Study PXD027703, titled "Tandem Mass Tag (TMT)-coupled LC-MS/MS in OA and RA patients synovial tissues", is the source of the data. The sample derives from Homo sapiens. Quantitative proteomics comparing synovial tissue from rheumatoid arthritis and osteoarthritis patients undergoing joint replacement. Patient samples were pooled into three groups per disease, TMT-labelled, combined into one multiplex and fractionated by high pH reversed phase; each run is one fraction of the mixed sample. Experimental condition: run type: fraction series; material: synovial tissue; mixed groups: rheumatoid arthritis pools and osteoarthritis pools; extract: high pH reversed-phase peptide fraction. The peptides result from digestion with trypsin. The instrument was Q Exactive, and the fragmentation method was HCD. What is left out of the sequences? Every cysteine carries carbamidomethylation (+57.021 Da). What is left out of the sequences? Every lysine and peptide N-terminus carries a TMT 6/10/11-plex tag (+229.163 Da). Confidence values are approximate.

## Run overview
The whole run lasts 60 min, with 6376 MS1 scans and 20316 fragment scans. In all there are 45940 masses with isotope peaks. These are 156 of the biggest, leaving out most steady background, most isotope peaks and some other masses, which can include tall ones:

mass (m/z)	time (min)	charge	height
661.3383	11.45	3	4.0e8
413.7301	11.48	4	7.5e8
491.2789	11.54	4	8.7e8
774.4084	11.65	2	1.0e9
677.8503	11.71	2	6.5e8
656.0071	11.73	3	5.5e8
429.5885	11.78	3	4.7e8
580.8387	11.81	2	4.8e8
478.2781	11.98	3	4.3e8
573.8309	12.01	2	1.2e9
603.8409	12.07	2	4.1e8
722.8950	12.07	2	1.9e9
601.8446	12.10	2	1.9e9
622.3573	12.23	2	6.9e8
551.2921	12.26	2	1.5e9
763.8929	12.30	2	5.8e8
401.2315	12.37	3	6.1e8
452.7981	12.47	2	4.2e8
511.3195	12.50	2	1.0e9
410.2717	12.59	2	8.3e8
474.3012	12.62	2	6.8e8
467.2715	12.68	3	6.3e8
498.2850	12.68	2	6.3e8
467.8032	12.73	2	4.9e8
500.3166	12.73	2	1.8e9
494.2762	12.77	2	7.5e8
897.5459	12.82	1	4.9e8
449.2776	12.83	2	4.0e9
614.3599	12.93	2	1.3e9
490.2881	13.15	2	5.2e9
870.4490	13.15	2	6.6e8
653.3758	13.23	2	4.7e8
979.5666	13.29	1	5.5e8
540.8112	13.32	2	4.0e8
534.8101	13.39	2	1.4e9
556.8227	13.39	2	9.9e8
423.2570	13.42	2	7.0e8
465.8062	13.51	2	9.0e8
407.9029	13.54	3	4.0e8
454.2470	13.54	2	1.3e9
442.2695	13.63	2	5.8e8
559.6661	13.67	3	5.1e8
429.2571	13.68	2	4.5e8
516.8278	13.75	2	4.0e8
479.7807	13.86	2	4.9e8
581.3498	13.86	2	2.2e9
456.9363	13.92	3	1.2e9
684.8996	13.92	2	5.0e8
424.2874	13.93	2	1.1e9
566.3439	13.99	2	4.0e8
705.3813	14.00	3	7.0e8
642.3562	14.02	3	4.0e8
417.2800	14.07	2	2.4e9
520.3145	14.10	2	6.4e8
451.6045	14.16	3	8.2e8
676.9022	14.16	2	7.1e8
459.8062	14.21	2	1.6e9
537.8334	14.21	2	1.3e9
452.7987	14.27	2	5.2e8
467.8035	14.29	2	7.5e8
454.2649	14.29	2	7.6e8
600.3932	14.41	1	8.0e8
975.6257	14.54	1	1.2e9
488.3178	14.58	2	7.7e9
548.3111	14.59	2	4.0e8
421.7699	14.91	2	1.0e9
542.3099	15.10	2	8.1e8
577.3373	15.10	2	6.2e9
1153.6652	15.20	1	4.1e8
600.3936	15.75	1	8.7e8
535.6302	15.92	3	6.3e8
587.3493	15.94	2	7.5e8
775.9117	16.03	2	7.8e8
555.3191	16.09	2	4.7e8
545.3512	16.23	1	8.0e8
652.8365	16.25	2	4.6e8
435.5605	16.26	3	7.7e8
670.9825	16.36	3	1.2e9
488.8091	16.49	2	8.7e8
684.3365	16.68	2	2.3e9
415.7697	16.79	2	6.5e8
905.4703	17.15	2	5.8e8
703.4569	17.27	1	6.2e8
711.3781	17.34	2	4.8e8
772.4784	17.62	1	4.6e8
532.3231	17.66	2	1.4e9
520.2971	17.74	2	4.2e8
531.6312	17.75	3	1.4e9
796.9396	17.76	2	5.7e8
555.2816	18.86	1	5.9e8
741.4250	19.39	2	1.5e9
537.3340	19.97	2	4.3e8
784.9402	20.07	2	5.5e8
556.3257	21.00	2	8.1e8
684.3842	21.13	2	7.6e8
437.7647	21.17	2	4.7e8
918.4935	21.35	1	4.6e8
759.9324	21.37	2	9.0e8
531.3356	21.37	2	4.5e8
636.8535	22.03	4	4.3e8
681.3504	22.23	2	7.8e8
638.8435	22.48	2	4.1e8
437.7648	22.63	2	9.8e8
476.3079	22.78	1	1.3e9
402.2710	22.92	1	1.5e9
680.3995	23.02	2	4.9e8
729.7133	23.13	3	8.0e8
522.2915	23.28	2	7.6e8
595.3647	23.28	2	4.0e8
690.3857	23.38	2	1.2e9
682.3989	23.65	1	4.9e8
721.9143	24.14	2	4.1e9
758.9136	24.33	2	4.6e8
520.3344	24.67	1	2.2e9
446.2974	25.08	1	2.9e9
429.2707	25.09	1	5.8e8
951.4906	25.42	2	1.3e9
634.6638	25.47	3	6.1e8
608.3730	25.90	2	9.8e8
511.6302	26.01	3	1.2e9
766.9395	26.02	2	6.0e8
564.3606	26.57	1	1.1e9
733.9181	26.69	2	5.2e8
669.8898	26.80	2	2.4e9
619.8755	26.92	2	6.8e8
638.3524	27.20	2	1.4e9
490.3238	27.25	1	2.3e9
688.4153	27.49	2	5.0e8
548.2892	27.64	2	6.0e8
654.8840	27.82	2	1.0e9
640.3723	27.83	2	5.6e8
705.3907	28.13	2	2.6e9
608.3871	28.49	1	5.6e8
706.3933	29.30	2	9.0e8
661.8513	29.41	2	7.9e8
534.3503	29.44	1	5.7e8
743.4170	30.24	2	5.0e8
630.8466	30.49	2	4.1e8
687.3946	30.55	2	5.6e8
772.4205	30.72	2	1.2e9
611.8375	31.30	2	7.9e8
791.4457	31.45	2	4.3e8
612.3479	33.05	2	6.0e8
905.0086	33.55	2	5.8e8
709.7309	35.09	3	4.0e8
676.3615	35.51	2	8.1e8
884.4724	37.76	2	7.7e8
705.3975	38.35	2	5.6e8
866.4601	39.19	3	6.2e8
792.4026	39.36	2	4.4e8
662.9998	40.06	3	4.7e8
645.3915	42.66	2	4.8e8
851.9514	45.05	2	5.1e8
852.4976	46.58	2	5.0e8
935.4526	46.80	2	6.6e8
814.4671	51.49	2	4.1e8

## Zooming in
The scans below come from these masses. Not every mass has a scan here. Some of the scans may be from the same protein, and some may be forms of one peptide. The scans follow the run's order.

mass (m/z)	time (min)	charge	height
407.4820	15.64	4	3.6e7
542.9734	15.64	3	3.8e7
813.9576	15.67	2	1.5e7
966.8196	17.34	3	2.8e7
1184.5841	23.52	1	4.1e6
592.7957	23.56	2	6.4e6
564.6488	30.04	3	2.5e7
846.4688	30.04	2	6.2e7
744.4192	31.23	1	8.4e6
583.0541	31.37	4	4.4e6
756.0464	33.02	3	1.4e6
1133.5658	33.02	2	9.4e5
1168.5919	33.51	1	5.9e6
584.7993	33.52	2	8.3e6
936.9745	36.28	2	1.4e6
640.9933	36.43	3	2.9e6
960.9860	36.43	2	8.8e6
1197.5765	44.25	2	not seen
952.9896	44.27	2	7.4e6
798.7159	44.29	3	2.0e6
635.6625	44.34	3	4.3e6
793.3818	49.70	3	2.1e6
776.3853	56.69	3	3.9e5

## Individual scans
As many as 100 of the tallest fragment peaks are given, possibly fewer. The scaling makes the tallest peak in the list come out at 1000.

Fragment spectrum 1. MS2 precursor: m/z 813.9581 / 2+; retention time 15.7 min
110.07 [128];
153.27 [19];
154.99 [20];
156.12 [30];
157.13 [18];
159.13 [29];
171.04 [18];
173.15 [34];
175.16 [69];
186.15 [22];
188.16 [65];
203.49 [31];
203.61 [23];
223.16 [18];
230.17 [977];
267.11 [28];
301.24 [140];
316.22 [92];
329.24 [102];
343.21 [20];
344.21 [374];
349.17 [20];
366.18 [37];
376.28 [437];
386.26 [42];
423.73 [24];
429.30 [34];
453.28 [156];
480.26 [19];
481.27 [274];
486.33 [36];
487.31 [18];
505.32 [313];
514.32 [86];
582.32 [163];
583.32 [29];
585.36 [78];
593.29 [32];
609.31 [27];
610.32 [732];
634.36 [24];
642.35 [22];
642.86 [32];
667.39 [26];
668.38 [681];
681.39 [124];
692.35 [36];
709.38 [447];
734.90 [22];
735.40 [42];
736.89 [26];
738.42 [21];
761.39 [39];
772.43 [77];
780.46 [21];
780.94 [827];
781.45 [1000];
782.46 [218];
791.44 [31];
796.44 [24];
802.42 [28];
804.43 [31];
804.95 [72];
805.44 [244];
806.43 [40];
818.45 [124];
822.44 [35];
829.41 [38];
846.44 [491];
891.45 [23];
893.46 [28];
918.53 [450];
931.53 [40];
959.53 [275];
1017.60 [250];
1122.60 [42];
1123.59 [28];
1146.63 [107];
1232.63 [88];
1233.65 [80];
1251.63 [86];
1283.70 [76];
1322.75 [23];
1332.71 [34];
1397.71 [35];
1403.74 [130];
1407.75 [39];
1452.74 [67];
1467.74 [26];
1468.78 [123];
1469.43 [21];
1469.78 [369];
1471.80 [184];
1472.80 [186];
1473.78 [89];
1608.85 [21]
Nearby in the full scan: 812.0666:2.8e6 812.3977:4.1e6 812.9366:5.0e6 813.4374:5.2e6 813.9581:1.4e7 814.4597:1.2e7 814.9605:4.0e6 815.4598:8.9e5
Putative IDs: {"NHEVHIYEK": "99%"}
Protein: Actin-related protein 2/3 complex subunit 1B (ARPC1B, O15143)
Peak labels: 110.07 -> H immonium, 230.17 -> intact tag, 267.11 -> HE internal, 316.22 -> a1, 344.21 -> b1, 366.18 -> HEV internal, 376.28 -> y1, 423.73 -> b5++, 453.28 -> a2, 480.26 -> b6++, 481.27 -> b2, 505.32 -> y2, 582.32 -> a3, 593.29 -> b3-NH3, 610.32 -> b3, 642.35 -> y8++, 642.86 -> y8++ isotope, 668.38 -> y3, 681.39 -> a4, 692.35 -> b4-NH3, 709.38 -> b4, 804.95 -> precursor-H2O++, 805.44 -> precursor-NH3++, 818.45 -> a5, 829.41 -> b5-NH3, 846.44 -> b5, 918.53 -> y5, 931.53 -> a6, 959.53 -> b6, 1017.60 -> y6, 1122.60 -> b7, 1146.63 -> y7, 1251.63 -> b8, 1283.70 -> y8

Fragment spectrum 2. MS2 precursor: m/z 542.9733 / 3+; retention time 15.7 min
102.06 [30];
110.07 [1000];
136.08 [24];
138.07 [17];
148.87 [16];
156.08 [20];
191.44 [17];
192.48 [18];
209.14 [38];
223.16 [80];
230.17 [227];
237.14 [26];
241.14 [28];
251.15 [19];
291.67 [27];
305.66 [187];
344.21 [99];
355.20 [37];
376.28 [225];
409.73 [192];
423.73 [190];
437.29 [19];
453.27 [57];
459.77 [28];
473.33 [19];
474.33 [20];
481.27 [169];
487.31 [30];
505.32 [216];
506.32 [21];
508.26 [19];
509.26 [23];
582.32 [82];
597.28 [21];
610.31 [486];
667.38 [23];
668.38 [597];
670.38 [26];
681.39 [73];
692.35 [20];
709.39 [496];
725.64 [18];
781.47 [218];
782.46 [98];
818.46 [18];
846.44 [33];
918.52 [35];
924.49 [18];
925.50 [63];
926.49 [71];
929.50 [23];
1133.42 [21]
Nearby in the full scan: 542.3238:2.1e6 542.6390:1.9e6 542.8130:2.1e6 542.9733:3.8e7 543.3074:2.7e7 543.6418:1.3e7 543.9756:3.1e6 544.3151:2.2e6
The same neutral mass as scan 1, at another charge and at about the same time. Recurring here: that scan's b3, b4, b5, b5++, y1, y2, y3 and y5.
Putative IDs: {"NHEVHIYEK": "99%"}
Protein: Actin-related protein 2/3 complex subunit 1B (ARPC1B, O15143)
Peak labels: 102.06 -> E immonium, 110.07 -> H immonium, 136.08 -> Y immonium, 209.14 -> VH-CO internal, 223.16 -> HI-CO internal, 230.17 -> intact tag, 237.14 -> VH internal, 241.14 -> b2++, 251.15 -> HI internal, 305.66 -> b3++, 344.21 -> b1, 355.20 -> b4++, 376.28 -> y1, 423.73 -> b5++, 453.27 -> a2, 459.77 -> y5++, 481.27 -> b2, 487.31 -> y2-H2O, 505.32 -> y2, 582.32 -> a3, 610.31 -> b3, 668.38 -> y3, 681.39 -> a4, 692.35 -> b4-NH3, 709.39 -> b4, 781.47 -> y4, 846.44 -> b5, 918.52 -> y5

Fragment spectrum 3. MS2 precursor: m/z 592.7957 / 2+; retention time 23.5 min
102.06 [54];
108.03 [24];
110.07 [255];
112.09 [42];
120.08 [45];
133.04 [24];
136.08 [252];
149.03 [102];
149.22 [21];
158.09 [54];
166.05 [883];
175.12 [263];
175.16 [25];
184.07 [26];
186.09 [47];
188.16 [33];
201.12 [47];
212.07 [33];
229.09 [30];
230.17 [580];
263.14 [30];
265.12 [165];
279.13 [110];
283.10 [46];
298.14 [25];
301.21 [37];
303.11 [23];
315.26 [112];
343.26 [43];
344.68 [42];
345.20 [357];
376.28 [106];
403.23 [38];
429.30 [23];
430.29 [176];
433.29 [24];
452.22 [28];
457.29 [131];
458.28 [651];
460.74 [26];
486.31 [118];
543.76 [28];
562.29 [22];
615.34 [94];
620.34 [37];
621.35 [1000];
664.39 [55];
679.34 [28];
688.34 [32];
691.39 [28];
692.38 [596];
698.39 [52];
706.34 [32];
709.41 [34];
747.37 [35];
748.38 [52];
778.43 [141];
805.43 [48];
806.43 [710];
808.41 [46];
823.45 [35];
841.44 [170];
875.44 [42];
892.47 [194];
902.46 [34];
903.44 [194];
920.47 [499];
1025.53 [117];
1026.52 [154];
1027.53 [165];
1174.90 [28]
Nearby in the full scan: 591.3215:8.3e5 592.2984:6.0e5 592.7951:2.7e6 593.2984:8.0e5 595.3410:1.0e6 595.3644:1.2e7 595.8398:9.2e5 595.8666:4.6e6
Putative IDs: {"DLYANNVM(+15.99)": "99%"}
Protein: Actin, alpha skeletal muscle (ACTA1, P68133)
Peak labels: 102.06 -> y1-CH4SO, 136.08 -> Y immonium, 158.09 -> AN-CO internal, 166.05 -> y1, 186.09 -> AN internal, 201.12 -> y2-CH4SO, 229.09 -> NN internal, 230.17 -> intact tag, 265.12 -> y2, 345.20 -> b1, 430.29 -> a2, 458.28 -> b2, 621.35 -> b3, 664.39 -> a4, 692.38 -> b4, 806.43 -> b5, 902.46 -> b6-H2O, 903.44 -> b6-NH3, 920.47 -> b6

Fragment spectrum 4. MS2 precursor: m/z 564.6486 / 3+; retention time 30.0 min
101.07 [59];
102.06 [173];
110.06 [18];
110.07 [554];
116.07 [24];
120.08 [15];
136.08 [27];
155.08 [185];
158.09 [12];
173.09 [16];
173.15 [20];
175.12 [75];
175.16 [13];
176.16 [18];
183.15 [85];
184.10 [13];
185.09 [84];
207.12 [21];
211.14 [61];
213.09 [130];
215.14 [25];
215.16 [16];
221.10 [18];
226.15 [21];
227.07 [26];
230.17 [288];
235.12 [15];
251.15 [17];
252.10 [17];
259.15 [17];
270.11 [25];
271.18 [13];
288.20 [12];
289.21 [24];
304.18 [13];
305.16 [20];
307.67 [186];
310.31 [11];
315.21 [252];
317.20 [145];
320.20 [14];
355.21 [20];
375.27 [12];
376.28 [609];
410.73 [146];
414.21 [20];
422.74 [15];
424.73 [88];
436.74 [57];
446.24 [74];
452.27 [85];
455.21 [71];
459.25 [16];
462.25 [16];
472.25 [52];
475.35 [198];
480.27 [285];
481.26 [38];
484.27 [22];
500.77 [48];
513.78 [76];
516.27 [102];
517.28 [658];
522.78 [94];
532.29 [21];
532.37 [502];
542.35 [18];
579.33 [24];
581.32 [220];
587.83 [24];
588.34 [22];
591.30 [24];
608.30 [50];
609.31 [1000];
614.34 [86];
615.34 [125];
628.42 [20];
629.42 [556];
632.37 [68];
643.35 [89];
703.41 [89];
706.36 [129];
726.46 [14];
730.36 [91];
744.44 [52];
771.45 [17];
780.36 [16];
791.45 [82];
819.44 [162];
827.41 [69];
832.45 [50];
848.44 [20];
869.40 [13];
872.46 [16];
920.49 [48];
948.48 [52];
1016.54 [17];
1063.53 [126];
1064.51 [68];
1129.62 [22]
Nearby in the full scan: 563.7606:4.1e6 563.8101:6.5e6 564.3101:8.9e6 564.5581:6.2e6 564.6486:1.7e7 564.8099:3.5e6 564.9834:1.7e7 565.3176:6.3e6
Putative IDs: {"SYEPLEDPGVK": "99%"}
Protein: Transaldolase (TALDO1, P37837)
Peak labels: 102.06 -> E immonium, 136.08 -> Y immonium, 155.08 -> PG internal, 183.15 -> PL-CO internal, 185.09 -> DP-CO internal, 211.14 -> PL internal, 213.09 -> DP internal, 230.17 -> intact tag, 270.11 -> DPG internal, 289.21 -> a1, 315.21 -> y4++, 317.20 -> b1, 376.28 -> y1, 452.27 -> a2, 455.21 -> PLED internal, 459.25 -> y10+++, 462.25 -> b2-H2O, 475.35 -> y2, 480.27 -> b2, 532.37 -> y3, 581.32 -> a3, 591.30 -> b3-H2O, 609.31 -> b3, 629.42 -> y4, 706.36 -> b4, 819.44 -> b5, 948.48 -> b6, 1063.53 -> b7

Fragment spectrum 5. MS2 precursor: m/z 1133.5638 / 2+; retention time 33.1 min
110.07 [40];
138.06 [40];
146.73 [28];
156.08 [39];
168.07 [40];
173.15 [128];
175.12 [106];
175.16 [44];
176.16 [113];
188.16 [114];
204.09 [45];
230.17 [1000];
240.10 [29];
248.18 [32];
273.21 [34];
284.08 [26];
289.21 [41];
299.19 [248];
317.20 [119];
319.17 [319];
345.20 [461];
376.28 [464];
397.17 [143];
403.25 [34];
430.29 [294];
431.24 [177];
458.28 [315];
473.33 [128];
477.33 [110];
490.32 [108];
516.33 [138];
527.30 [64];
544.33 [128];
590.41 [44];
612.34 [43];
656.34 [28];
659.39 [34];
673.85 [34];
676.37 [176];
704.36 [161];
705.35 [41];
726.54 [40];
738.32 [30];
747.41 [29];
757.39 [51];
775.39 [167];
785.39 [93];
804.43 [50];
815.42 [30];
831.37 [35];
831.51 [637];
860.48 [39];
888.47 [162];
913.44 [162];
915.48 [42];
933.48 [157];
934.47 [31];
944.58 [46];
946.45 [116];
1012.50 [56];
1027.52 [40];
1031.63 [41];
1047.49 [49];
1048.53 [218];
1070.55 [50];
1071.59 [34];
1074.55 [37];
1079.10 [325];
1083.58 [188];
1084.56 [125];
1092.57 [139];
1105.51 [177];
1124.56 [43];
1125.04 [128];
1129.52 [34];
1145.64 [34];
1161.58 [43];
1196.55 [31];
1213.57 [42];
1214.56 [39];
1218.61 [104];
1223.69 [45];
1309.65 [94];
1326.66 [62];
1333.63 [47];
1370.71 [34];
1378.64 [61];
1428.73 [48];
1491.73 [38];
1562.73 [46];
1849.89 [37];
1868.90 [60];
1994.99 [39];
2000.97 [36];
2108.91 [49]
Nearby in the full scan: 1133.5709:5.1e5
Putative IDs: {"SNLCALCIGDEQGENK": "99%"}
Protein: Lactotransferrin (LTF, P02788)
Peak labels: 230.17 -> intact tag, 289.21 -> a1, 317.20 -> b1, 376.28 -> y1, 403.25 -> a2, 431.24 -> b2, 490.32 -> y2, 516.33 -> a3, 527.30 -> b3-NH3, 544.33 -> b3, 676.37 -> y4, 704.36 -> b4, 757.39 -> b5-H2O, 775.39 -> b5, 804.43 -> y5, 860.48 -> a6, 888.47 -> b6, 915.48 -> y6-H2O, 933.48 -> y6, 1048.53 -> b7, 1105.51 -> y8, 1124.56 -> precursor-H2O++, 1125.04 -> precursor-NH3++, 1161.58 -> b8, 1218.61 -> b9, 1333.63 -> b10, 1378.64 -> y10, 1491.73 -> y11, 1562.73 -> y12

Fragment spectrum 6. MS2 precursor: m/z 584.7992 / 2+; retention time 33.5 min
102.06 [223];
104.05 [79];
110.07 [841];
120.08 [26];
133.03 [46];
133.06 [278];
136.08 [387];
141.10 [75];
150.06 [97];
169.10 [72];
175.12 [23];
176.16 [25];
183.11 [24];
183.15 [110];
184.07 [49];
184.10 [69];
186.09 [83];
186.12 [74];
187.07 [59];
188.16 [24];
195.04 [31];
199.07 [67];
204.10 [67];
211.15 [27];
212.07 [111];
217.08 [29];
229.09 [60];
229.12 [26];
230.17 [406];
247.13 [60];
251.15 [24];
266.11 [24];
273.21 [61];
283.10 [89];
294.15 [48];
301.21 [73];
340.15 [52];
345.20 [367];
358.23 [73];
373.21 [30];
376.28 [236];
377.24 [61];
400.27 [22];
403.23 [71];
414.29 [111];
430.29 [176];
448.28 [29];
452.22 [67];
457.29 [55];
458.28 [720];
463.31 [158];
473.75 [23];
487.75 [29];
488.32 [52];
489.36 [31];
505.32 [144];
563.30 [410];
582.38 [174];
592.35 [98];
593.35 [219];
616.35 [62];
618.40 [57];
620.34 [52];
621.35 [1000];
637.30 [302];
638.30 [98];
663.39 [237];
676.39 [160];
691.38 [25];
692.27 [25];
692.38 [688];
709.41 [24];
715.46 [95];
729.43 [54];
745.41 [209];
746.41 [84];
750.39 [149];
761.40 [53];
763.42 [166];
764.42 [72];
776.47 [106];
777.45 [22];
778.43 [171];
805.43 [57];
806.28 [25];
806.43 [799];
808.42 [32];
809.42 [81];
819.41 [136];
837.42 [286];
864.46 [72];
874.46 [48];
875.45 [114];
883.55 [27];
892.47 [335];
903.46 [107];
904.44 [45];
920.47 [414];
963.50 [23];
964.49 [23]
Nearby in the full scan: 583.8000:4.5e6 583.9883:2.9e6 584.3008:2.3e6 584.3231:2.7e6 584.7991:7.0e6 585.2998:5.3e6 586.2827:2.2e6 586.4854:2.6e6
Relative to scan 3, the neutral mass is about 15.99 Da lighter. Shared peaks include scan 3's b1, b2, b3, b4, b5 and b6. Shifted by that mass: scan 3's y1 to 150.06.
Putative IDs: {"DLYANNVM": "99%"}
Protein: Actin, alpha skeletal muscle (ACTA1, P68133)
Peak labels: 104.05 -> M immonium, 136.08 -> Y immonium, 150.06 -> y1, 230.17 -> intact tag, 345.20 -> b1, 430.29 -> a2, 458.28 -> b2, 593.35 -> a3, 621.35 -> b3, 692.38 -> b4, 778.43 -> a5, 806.43 -> b5, 892.47 -> a6, 920.47 -> b6

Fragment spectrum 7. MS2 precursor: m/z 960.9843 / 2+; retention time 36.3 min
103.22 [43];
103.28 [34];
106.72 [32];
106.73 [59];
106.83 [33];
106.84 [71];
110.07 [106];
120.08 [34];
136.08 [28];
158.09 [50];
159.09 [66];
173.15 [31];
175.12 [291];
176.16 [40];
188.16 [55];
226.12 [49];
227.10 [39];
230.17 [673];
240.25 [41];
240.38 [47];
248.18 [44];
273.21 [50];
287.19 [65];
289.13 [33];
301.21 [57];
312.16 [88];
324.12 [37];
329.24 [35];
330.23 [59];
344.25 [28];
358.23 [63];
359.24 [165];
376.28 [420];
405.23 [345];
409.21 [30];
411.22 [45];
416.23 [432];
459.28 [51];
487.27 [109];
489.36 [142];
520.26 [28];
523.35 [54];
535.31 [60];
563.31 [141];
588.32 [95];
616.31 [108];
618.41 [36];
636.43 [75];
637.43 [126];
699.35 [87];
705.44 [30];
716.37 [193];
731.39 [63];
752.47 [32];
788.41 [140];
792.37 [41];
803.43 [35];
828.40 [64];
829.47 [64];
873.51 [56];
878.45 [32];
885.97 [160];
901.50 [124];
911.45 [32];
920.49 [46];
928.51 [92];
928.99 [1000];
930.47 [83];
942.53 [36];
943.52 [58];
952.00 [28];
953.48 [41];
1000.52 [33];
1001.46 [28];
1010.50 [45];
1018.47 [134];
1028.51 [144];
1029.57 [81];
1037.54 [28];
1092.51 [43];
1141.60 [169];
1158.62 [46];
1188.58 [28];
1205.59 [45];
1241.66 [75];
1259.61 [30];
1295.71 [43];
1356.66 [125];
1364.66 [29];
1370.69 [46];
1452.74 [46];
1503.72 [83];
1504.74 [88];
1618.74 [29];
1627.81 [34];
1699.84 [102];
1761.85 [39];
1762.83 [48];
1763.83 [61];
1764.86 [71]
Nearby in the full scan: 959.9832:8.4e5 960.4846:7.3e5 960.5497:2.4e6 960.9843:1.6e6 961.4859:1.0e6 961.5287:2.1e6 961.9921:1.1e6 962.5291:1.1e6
Putative IDs: {"GAEEM(+15.99)ETVIPVDVMR": "99%"}
Protein: Parkinson disease protein 7 (PARK7, Q99497)
Peak labels: 158.09 -> y1-NH3, 175.12 -> y1, 230.17 -> intact tag, 287.19 -> b1, 289.13 -> y2-NH3, 312.16 -> PVD internal, 330.23 -> a2, 358.23 -> b2, 405.23 -> y3, 411.22 -> PVDV internal, 459.28 -> a3, 487.27 -> b3, 520.26 -> y4, 588.32 -> a4, 616.31 -> b4, 699.35 -> y6-NH3, 716.37 -> y6, 828.40 -> b6-CH4SO, 829.47 -> y7, 928.99 -> precursor-CH4SO++, 1028.51 -> b8-CH4SO, 1029.57 -> y9, 1092.51 -> b8, 1141.60 -> y10-NH3, 1158.62 -> y10, 1205.59 -> b9, 1241.66 -> y11-CH4SO, 1452.74 -> b12-CH4SO

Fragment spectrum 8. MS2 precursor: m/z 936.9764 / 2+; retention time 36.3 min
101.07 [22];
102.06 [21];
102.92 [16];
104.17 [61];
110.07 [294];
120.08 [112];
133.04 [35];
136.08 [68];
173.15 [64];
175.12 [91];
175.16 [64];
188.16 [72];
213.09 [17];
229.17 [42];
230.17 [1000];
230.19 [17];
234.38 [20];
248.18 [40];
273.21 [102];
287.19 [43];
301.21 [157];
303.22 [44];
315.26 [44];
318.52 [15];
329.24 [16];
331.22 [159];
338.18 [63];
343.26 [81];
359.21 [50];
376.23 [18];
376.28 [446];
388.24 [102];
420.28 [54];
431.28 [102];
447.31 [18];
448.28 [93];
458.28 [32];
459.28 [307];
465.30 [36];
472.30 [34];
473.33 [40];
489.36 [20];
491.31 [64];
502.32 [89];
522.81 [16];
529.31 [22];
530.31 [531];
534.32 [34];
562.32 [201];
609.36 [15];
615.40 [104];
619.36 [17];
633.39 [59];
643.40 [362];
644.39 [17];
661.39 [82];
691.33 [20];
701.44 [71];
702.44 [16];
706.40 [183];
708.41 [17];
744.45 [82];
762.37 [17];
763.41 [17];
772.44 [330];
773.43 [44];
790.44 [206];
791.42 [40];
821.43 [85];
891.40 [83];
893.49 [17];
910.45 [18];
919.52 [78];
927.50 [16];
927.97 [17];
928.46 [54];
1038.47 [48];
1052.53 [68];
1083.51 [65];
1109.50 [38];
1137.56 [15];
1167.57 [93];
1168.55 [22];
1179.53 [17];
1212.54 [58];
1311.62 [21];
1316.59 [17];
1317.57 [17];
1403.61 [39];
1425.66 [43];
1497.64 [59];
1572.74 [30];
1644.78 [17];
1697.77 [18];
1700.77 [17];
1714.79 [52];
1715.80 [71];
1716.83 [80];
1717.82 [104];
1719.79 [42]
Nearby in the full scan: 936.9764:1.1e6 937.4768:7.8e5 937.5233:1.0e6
Putative IDs: {"AFNVEFDDSQDK": "99%"}
Protein: Carbonic anhydrase 2 (CA2, P00918)
Peak labels: 101.07 -> Q immonium, 102.06 -> E immonium, 120.08 -> F immonium, 230.17 -> intact tag, 273.21 -> a1, 301.21 -> b1, 376.28 -> y1, 420.28 -> a2, 448.28 -> b2, 491.31 -> y2, 534.32 -> a3, 562.32 -> b3, 619.36 -> y3, 661.39 -> b4, 706.40 -> y4, 790.44 -> b5, 821.43 -> y5, 927.97 -> precursor-H2O++, 928.46 -> precursor-NH3++, 1052.53 -> b7, 1083.51 -> y7, 1167.57 -> b8, 1212.54 -> y8, 1311.62 -> y9, 1425.66 -> y10, 1497.64 -> b11, 1572.74 -> y11

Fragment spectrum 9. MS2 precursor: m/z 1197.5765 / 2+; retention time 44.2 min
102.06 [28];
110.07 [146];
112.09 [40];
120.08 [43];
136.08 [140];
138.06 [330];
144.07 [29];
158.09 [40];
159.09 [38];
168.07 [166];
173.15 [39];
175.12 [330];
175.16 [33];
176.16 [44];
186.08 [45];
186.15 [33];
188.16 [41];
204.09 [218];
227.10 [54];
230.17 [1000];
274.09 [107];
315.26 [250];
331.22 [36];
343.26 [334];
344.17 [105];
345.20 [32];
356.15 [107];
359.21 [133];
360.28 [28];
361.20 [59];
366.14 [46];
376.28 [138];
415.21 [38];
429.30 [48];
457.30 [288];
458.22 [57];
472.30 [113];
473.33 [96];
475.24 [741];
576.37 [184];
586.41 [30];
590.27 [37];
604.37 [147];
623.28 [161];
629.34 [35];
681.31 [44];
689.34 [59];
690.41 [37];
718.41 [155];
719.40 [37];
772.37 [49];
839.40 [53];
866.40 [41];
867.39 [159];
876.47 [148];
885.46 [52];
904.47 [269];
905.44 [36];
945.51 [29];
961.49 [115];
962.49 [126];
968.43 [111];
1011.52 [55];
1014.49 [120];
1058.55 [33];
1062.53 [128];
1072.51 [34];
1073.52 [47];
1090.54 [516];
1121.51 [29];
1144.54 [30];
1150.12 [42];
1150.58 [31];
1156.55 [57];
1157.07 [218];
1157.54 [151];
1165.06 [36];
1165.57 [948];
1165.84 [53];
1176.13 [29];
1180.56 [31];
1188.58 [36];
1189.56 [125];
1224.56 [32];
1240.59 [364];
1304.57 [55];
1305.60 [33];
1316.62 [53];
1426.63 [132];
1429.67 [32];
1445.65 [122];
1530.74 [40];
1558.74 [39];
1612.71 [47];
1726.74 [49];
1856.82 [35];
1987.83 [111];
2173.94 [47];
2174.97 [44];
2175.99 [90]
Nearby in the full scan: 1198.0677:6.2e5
Putative IDs: {"LNFNGEGEPEELM(+15.99)VDNWR": "90%"}
Protein: Carbonic anhydrase 2 (CA2, P00918)
Peak labels: 102.06 -> E immonium, 112.09 -> R-NH3 immonium, 120.08 -> F immonium, 158.09 -> y1-NH3, 159.09 -> W immonium, 175.12 -> y1, 230.17 -> intact tag, 315.26 -> a1, 343.26 -> b1, 344.17 -> y2-NH3, 356.15 -> EPE internal, 361.20 -> y2, 429.30 -> a2, 457.30 -> b2, 458.22 -> y3-NH3, 475.24 -> y3, 576.37 -> a3, 590.27 -> y4, 604.37 -> b3, 689.34 -> y5, 690.41 -> a4, 718.41 -> b4, 772.37 -> y6-CH4SO, 876.47 -> a6, 885.46 -> y7-CH4SO, 904.47 -> b6, 961.49 -> b7, 962.49 -> b7 isotope, 1072.51 -> b8-H2O, 1073.52 -> b8-NH3, 1090.54 -> b8, 1165.57 -> precursor-CH4SO++, 1188.58 -> precursor-H2O++, 1240.59 -> y10-CH4SO, 1304.57 -> y10, 1316.62 -> b10, 1558.74 -> b12

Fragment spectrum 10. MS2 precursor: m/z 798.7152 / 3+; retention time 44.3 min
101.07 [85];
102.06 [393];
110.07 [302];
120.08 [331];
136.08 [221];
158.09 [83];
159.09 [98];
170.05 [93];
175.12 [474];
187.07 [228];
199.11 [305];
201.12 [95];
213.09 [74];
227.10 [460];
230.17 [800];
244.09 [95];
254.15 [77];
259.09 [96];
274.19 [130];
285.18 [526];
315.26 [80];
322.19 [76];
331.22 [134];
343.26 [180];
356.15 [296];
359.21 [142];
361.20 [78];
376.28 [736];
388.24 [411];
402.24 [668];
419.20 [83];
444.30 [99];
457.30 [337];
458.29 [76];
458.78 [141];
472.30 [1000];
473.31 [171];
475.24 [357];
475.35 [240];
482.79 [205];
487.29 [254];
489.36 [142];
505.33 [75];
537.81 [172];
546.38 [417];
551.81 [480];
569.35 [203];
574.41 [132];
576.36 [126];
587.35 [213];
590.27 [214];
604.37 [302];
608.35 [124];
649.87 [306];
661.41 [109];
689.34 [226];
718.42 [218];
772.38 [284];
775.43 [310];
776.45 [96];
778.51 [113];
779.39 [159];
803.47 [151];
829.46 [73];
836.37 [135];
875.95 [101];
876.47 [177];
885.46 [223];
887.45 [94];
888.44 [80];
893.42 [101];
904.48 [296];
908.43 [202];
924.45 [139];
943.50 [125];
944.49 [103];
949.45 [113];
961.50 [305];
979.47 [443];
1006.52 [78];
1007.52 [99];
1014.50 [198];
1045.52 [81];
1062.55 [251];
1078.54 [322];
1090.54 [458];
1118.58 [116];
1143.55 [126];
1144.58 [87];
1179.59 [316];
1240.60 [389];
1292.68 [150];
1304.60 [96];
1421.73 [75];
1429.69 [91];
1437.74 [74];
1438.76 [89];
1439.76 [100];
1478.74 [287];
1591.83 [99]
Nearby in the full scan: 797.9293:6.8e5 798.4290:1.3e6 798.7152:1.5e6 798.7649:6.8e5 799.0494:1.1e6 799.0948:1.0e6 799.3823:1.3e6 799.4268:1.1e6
The same neutral mass as scan 9, in a different charge state and at about the same time. Recurring here: scan 9's b7, b8, y1, y2, y3, y4, y5 and y10.
Putative IDs: {"LNFNGEGEPEELM(+15.99)VDNWR": "99%"}
Protein: Carbonic anhydrase 2 (CA2, P00918)
Peak labels: 102.06 -> E immonium, 120.08 -> F immonium, 158.09 -> y1-NH3, 159.09 -> W immonium, 175.12 -> y1, 230.17 -> intact tag, 244.09 -> GEG internal, 315.26 -> a1, 343.26 -> b1, 356.15 -> EPE internal, 361.20 -> y2, 457.30 -> b2, 475.24 -> y3, 576.36 -> a3, 587.35 -> b3-NH3, 590.27 -> y4, 604.37 -> b3, 689.34 -> y5, 718.42 -> b4, 772.38 -> y6-CH4SO, 775.43 -> b5, 836.37 -> y6, 885.46 -> y7-CH4SO, 887.45 -> b6-NH3, 904.48 -> b6, 943.50 -> b7-H2O, 949.45 -> y7, 961.50 -> b7, 1014.50 -> y8-CH4SO, 1062.55 -> a8, 1090.54 -> b8, 1143.55 -> y9-CH4SO, 1240.60 -> y10-CH4SO, 1304.60 -> y10

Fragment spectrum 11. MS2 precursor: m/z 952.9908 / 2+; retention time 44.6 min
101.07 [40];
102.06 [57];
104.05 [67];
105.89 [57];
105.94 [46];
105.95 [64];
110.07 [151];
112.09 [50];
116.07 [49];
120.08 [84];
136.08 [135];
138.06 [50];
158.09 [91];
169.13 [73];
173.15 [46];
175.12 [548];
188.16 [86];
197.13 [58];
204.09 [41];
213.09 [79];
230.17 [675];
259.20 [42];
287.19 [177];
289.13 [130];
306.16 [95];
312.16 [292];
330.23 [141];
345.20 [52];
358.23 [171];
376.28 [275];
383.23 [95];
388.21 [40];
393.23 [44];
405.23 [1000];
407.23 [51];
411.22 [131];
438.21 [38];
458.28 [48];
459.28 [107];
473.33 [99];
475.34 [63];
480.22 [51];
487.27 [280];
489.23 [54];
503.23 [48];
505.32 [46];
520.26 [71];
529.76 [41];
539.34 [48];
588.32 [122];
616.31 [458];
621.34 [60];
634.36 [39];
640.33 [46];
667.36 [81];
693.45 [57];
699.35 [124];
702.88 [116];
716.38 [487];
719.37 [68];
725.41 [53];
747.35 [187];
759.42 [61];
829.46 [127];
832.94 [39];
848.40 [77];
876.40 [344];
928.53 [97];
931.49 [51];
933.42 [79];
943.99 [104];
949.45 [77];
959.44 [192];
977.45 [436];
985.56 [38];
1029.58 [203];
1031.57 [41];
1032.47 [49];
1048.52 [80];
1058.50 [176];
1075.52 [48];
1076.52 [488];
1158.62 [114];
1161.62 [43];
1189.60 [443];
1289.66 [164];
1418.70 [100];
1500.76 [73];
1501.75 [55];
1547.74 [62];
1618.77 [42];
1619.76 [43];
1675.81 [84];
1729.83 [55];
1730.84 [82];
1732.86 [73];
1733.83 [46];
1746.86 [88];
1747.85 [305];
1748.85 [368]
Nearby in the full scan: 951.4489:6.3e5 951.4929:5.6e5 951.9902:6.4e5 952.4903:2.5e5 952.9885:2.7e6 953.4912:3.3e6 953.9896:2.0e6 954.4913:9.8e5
Relative to scan 7, the neutral mass is about 15.99 Da lighter. Recurring here: that scan's b4, y1, y3, y4, y6, y7, y9 and y10. Moved by the same mass: scan 7's b8 to 1076.52, b9 to 1189.60.
Putative IDs: {"GAEEMETVIPVDVMR": "99%"}
Protein: Parkinson disease protein 7 (PARK7, Q99497)
Peak labels: 102.06 -> E immonium, 104.05 -> M immonium, 112.09 -> R-NH3 immonium, 158.09 -> y1-NH3, 169.13 -> PV-CO internal, 175.12 -> y1, 197.13 -> PV internal, 230.17 -> intact tag, 259.20 -> a1, 287.19 -> b1, 289.13 -> y2-NH3, 306.16 -> y2, 312.16 -> PVD internal, 330.23 -> a2, 358.23 -> b2, 388.21 -> y3-NH3, 405.23 -> y3, 411.22 -> PVDV internal, 459.28 -> a3, 487.27 -> b3, 503.23 -> y4-NH3, 520.26 -> y4, 588.32 -> a4, 616.31 -> b4, 699.35 -> y6-NH3, 716.38 -> y6, 747.35 -> b5, 829.46 -> y7, 848.40 -> a6, 876.40 -> b6, 928.53 -> y8, 943.99 -> precursor-H2O++, 949.45 -> a7, 959.44 -> b7-H2O, 977.45 -> b7, 1029.58 -> y9, 1048.52 -> a8, 1058.50 -> b8-H2O, 1076.52 -> b8, 1158.62 -> y10, 1189.60 -> b9, 1289.66 -> y11, 1418.70 -> y12, 1500.76 -> b12, 1547.74 -> y13, 1618.77 -> y14

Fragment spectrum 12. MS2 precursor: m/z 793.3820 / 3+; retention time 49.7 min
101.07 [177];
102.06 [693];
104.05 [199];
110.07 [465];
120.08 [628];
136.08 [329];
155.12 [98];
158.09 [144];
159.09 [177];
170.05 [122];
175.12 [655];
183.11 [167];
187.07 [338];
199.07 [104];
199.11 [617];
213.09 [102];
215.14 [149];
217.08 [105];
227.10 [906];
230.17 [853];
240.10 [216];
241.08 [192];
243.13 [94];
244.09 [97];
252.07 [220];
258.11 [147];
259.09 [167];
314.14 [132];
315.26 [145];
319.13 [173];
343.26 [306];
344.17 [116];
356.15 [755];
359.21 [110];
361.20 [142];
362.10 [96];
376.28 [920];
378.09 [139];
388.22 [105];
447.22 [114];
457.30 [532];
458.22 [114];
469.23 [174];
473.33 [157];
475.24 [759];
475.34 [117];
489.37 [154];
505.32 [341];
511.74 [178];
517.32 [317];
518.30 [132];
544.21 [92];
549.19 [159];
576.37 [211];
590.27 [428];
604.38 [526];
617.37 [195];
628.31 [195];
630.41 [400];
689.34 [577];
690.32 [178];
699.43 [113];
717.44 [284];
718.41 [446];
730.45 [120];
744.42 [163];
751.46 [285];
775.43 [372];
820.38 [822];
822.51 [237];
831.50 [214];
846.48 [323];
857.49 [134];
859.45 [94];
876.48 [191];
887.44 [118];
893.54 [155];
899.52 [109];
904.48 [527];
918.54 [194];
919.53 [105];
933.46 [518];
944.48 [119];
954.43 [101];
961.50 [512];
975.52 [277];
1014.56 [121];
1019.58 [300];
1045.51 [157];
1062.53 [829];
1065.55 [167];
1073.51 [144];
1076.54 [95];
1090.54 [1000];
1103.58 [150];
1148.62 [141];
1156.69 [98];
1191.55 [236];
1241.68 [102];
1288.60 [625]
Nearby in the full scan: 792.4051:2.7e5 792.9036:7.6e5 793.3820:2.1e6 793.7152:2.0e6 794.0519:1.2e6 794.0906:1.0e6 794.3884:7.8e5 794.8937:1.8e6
Compared with scan 10, this peptide measures about 16.00 Da lighter. Shared peaks include that scan's b6, b7, b8, y1, y2, y3, y4 and y5. Shifted by that mass: scan 10's y6 to 820.38, y7 to 933.46, y10 to 1288.60.
Putative IDs: {"LNFNGEGEPEELMVDNWR": "99%"}
Protein: Carbonic anhydrase 2 (CA2, P00918)
Peak labels: 102.06 -> E immonium, 104.05 -> M immonium, 120.08 -> F immonium, 158.09 -> y1-NH3, 159.09 -> W immonium, 175.12 -> y1, 230.17 -> intact tag, 244.09 -> GEG internal, 315.26 -> a1, 343.26 -> b1, 344.17 -> y2-NH3, 356.15 -> EPE internal, 361.20 -> y2, 457.30 -> b2, 458.22 -> y3-NH3, 469.23 -> PEEL internal, 475.24 -> y3, 576.37 -> a3, 590.27 -> y4, 689.34 -> y5, 718.41 -> b4, 775.43 -> b5, 820.38 -> y6, 876.48 -> a6, 887.44 -> b6-NH3, 904.48 -> b6, 933.46 -> y7, 944.48 -> b7-NH3, 961.50 -> b7, 1073.51 -> b8-NH3, 1090.54 -> b8, 1191.55 -> y9, 1288.60 -> y10

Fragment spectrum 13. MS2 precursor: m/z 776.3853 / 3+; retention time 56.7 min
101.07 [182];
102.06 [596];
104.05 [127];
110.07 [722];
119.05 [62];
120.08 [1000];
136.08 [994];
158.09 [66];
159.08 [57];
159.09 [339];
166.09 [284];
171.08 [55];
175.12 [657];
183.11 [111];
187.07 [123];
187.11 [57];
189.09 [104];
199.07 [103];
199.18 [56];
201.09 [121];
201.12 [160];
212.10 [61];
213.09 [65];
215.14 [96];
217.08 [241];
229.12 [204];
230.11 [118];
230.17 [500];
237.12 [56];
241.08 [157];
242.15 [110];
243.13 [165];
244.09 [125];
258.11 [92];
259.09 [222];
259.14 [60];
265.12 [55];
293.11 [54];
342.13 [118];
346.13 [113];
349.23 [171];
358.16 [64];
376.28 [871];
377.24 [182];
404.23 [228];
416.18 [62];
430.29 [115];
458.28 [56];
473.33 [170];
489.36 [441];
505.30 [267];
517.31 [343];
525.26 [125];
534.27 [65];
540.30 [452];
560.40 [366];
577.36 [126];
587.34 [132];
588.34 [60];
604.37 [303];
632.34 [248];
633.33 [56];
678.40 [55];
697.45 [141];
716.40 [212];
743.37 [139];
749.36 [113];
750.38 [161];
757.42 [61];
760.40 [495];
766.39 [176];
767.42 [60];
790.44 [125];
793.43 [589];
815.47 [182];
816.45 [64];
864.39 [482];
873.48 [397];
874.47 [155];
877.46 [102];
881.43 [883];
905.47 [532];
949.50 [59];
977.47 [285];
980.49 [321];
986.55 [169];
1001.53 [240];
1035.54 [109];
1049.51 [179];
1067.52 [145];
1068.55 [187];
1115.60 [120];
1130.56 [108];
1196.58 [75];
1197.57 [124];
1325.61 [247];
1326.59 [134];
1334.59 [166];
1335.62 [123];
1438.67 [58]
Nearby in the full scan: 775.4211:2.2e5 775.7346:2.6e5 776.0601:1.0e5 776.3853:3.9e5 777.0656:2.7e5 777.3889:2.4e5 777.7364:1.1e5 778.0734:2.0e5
Putative IDs: {"FQVWDYEEGEVEALLDR": "99%"}
Protein: 5-hydroxymethyl-dUMP N-hydrolase (DNPH1, O43598)
Peak labels: 101.07 -> Q immonium, 102.06 -> E immonium, 120.08 -> F immonium, 136.08 -> Y immonium, 158.09 -> y1-NH3, 159.09 -> W immonium, 175.12 -> y1, 230.17 -> intact tag, 358.16 -> EVE internal, 377.24 -> b1, 505.30 -> b2, 587.34 -> y5, 604.37 -> b3, 716.40 -> y6, 790.44 -> b4, 815.47 -> y7, 905.47 -> b5, 1001.53 -> y9, 1068.55 -> b6, 1130.56 -> y10, 1197.57 -> b7

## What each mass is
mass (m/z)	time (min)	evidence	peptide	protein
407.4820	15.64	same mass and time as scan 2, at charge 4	NHEVHIYEK	ARPC1B
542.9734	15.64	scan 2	NHEVHIYEK	ARPC1B
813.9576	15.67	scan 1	NHEVHIYEK	ARPC1B
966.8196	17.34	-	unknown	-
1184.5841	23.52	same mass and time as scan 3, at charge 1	DLYANNVM(+15.99)	ACTA1
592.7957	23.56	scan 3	DLYANNVM(+15.99)	ACTA1
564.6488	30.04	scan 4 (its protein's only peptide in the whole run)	SYEPLEDPGVK	TALDO1 (rests on one peptide)
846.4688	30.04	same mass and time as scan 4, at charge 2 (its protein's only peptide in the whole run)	SYEPLEDPGVK	TALDO1 (rests on one peptide)
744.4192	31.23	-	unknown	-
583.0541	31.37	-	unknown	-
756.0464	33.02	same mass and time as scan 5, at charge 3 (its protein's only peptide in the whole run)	SNLCALCIGDEQGENK	LTF (rests on one peptide)
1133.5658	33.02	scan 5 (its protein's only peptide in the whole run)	SNLCALCIGDEQGENK	LTF (rests on one peptide)
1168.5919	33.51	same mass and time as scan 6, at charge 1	DLYANNVM	ACTA1
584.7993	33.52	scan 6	DLYANNVM	ACTA1
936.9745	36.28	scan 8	AFNVEFDDSQDK	CA2
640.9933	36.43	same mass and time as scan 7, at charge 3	GAEEM(+15.99)ETVIPVDVMR	PARK7
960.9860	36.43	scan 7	GAEEM(+15.99)ETVIPVDVMR	PARK7
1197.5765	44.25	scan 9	LNFNGEGEPEELM(+15.99)VDNWR	CA2
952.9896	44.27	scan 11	GAEEMETVIPVDVMR	PARK7
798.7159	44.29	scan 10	LNFNGEGEPEELM(+15.99)VDNWR	CA2
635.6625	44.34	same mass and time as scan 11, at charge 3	GAEEMETVIPVDVMR	PARK7
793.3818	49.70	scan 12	LNFNGEGEPEELMVDNWR	CA2
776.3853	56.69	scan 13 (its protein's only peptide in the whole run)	FQVWDYEEGEVEALLDR	DNPH1 (rests on one peptide)

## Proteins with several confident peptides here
- Scans 8, 9, 10 and 12: 2 peptides of Carbonic anhydrase 2 (CA2, P00918). These scans cover residues 65-76 and 228-245 of its 260 residues.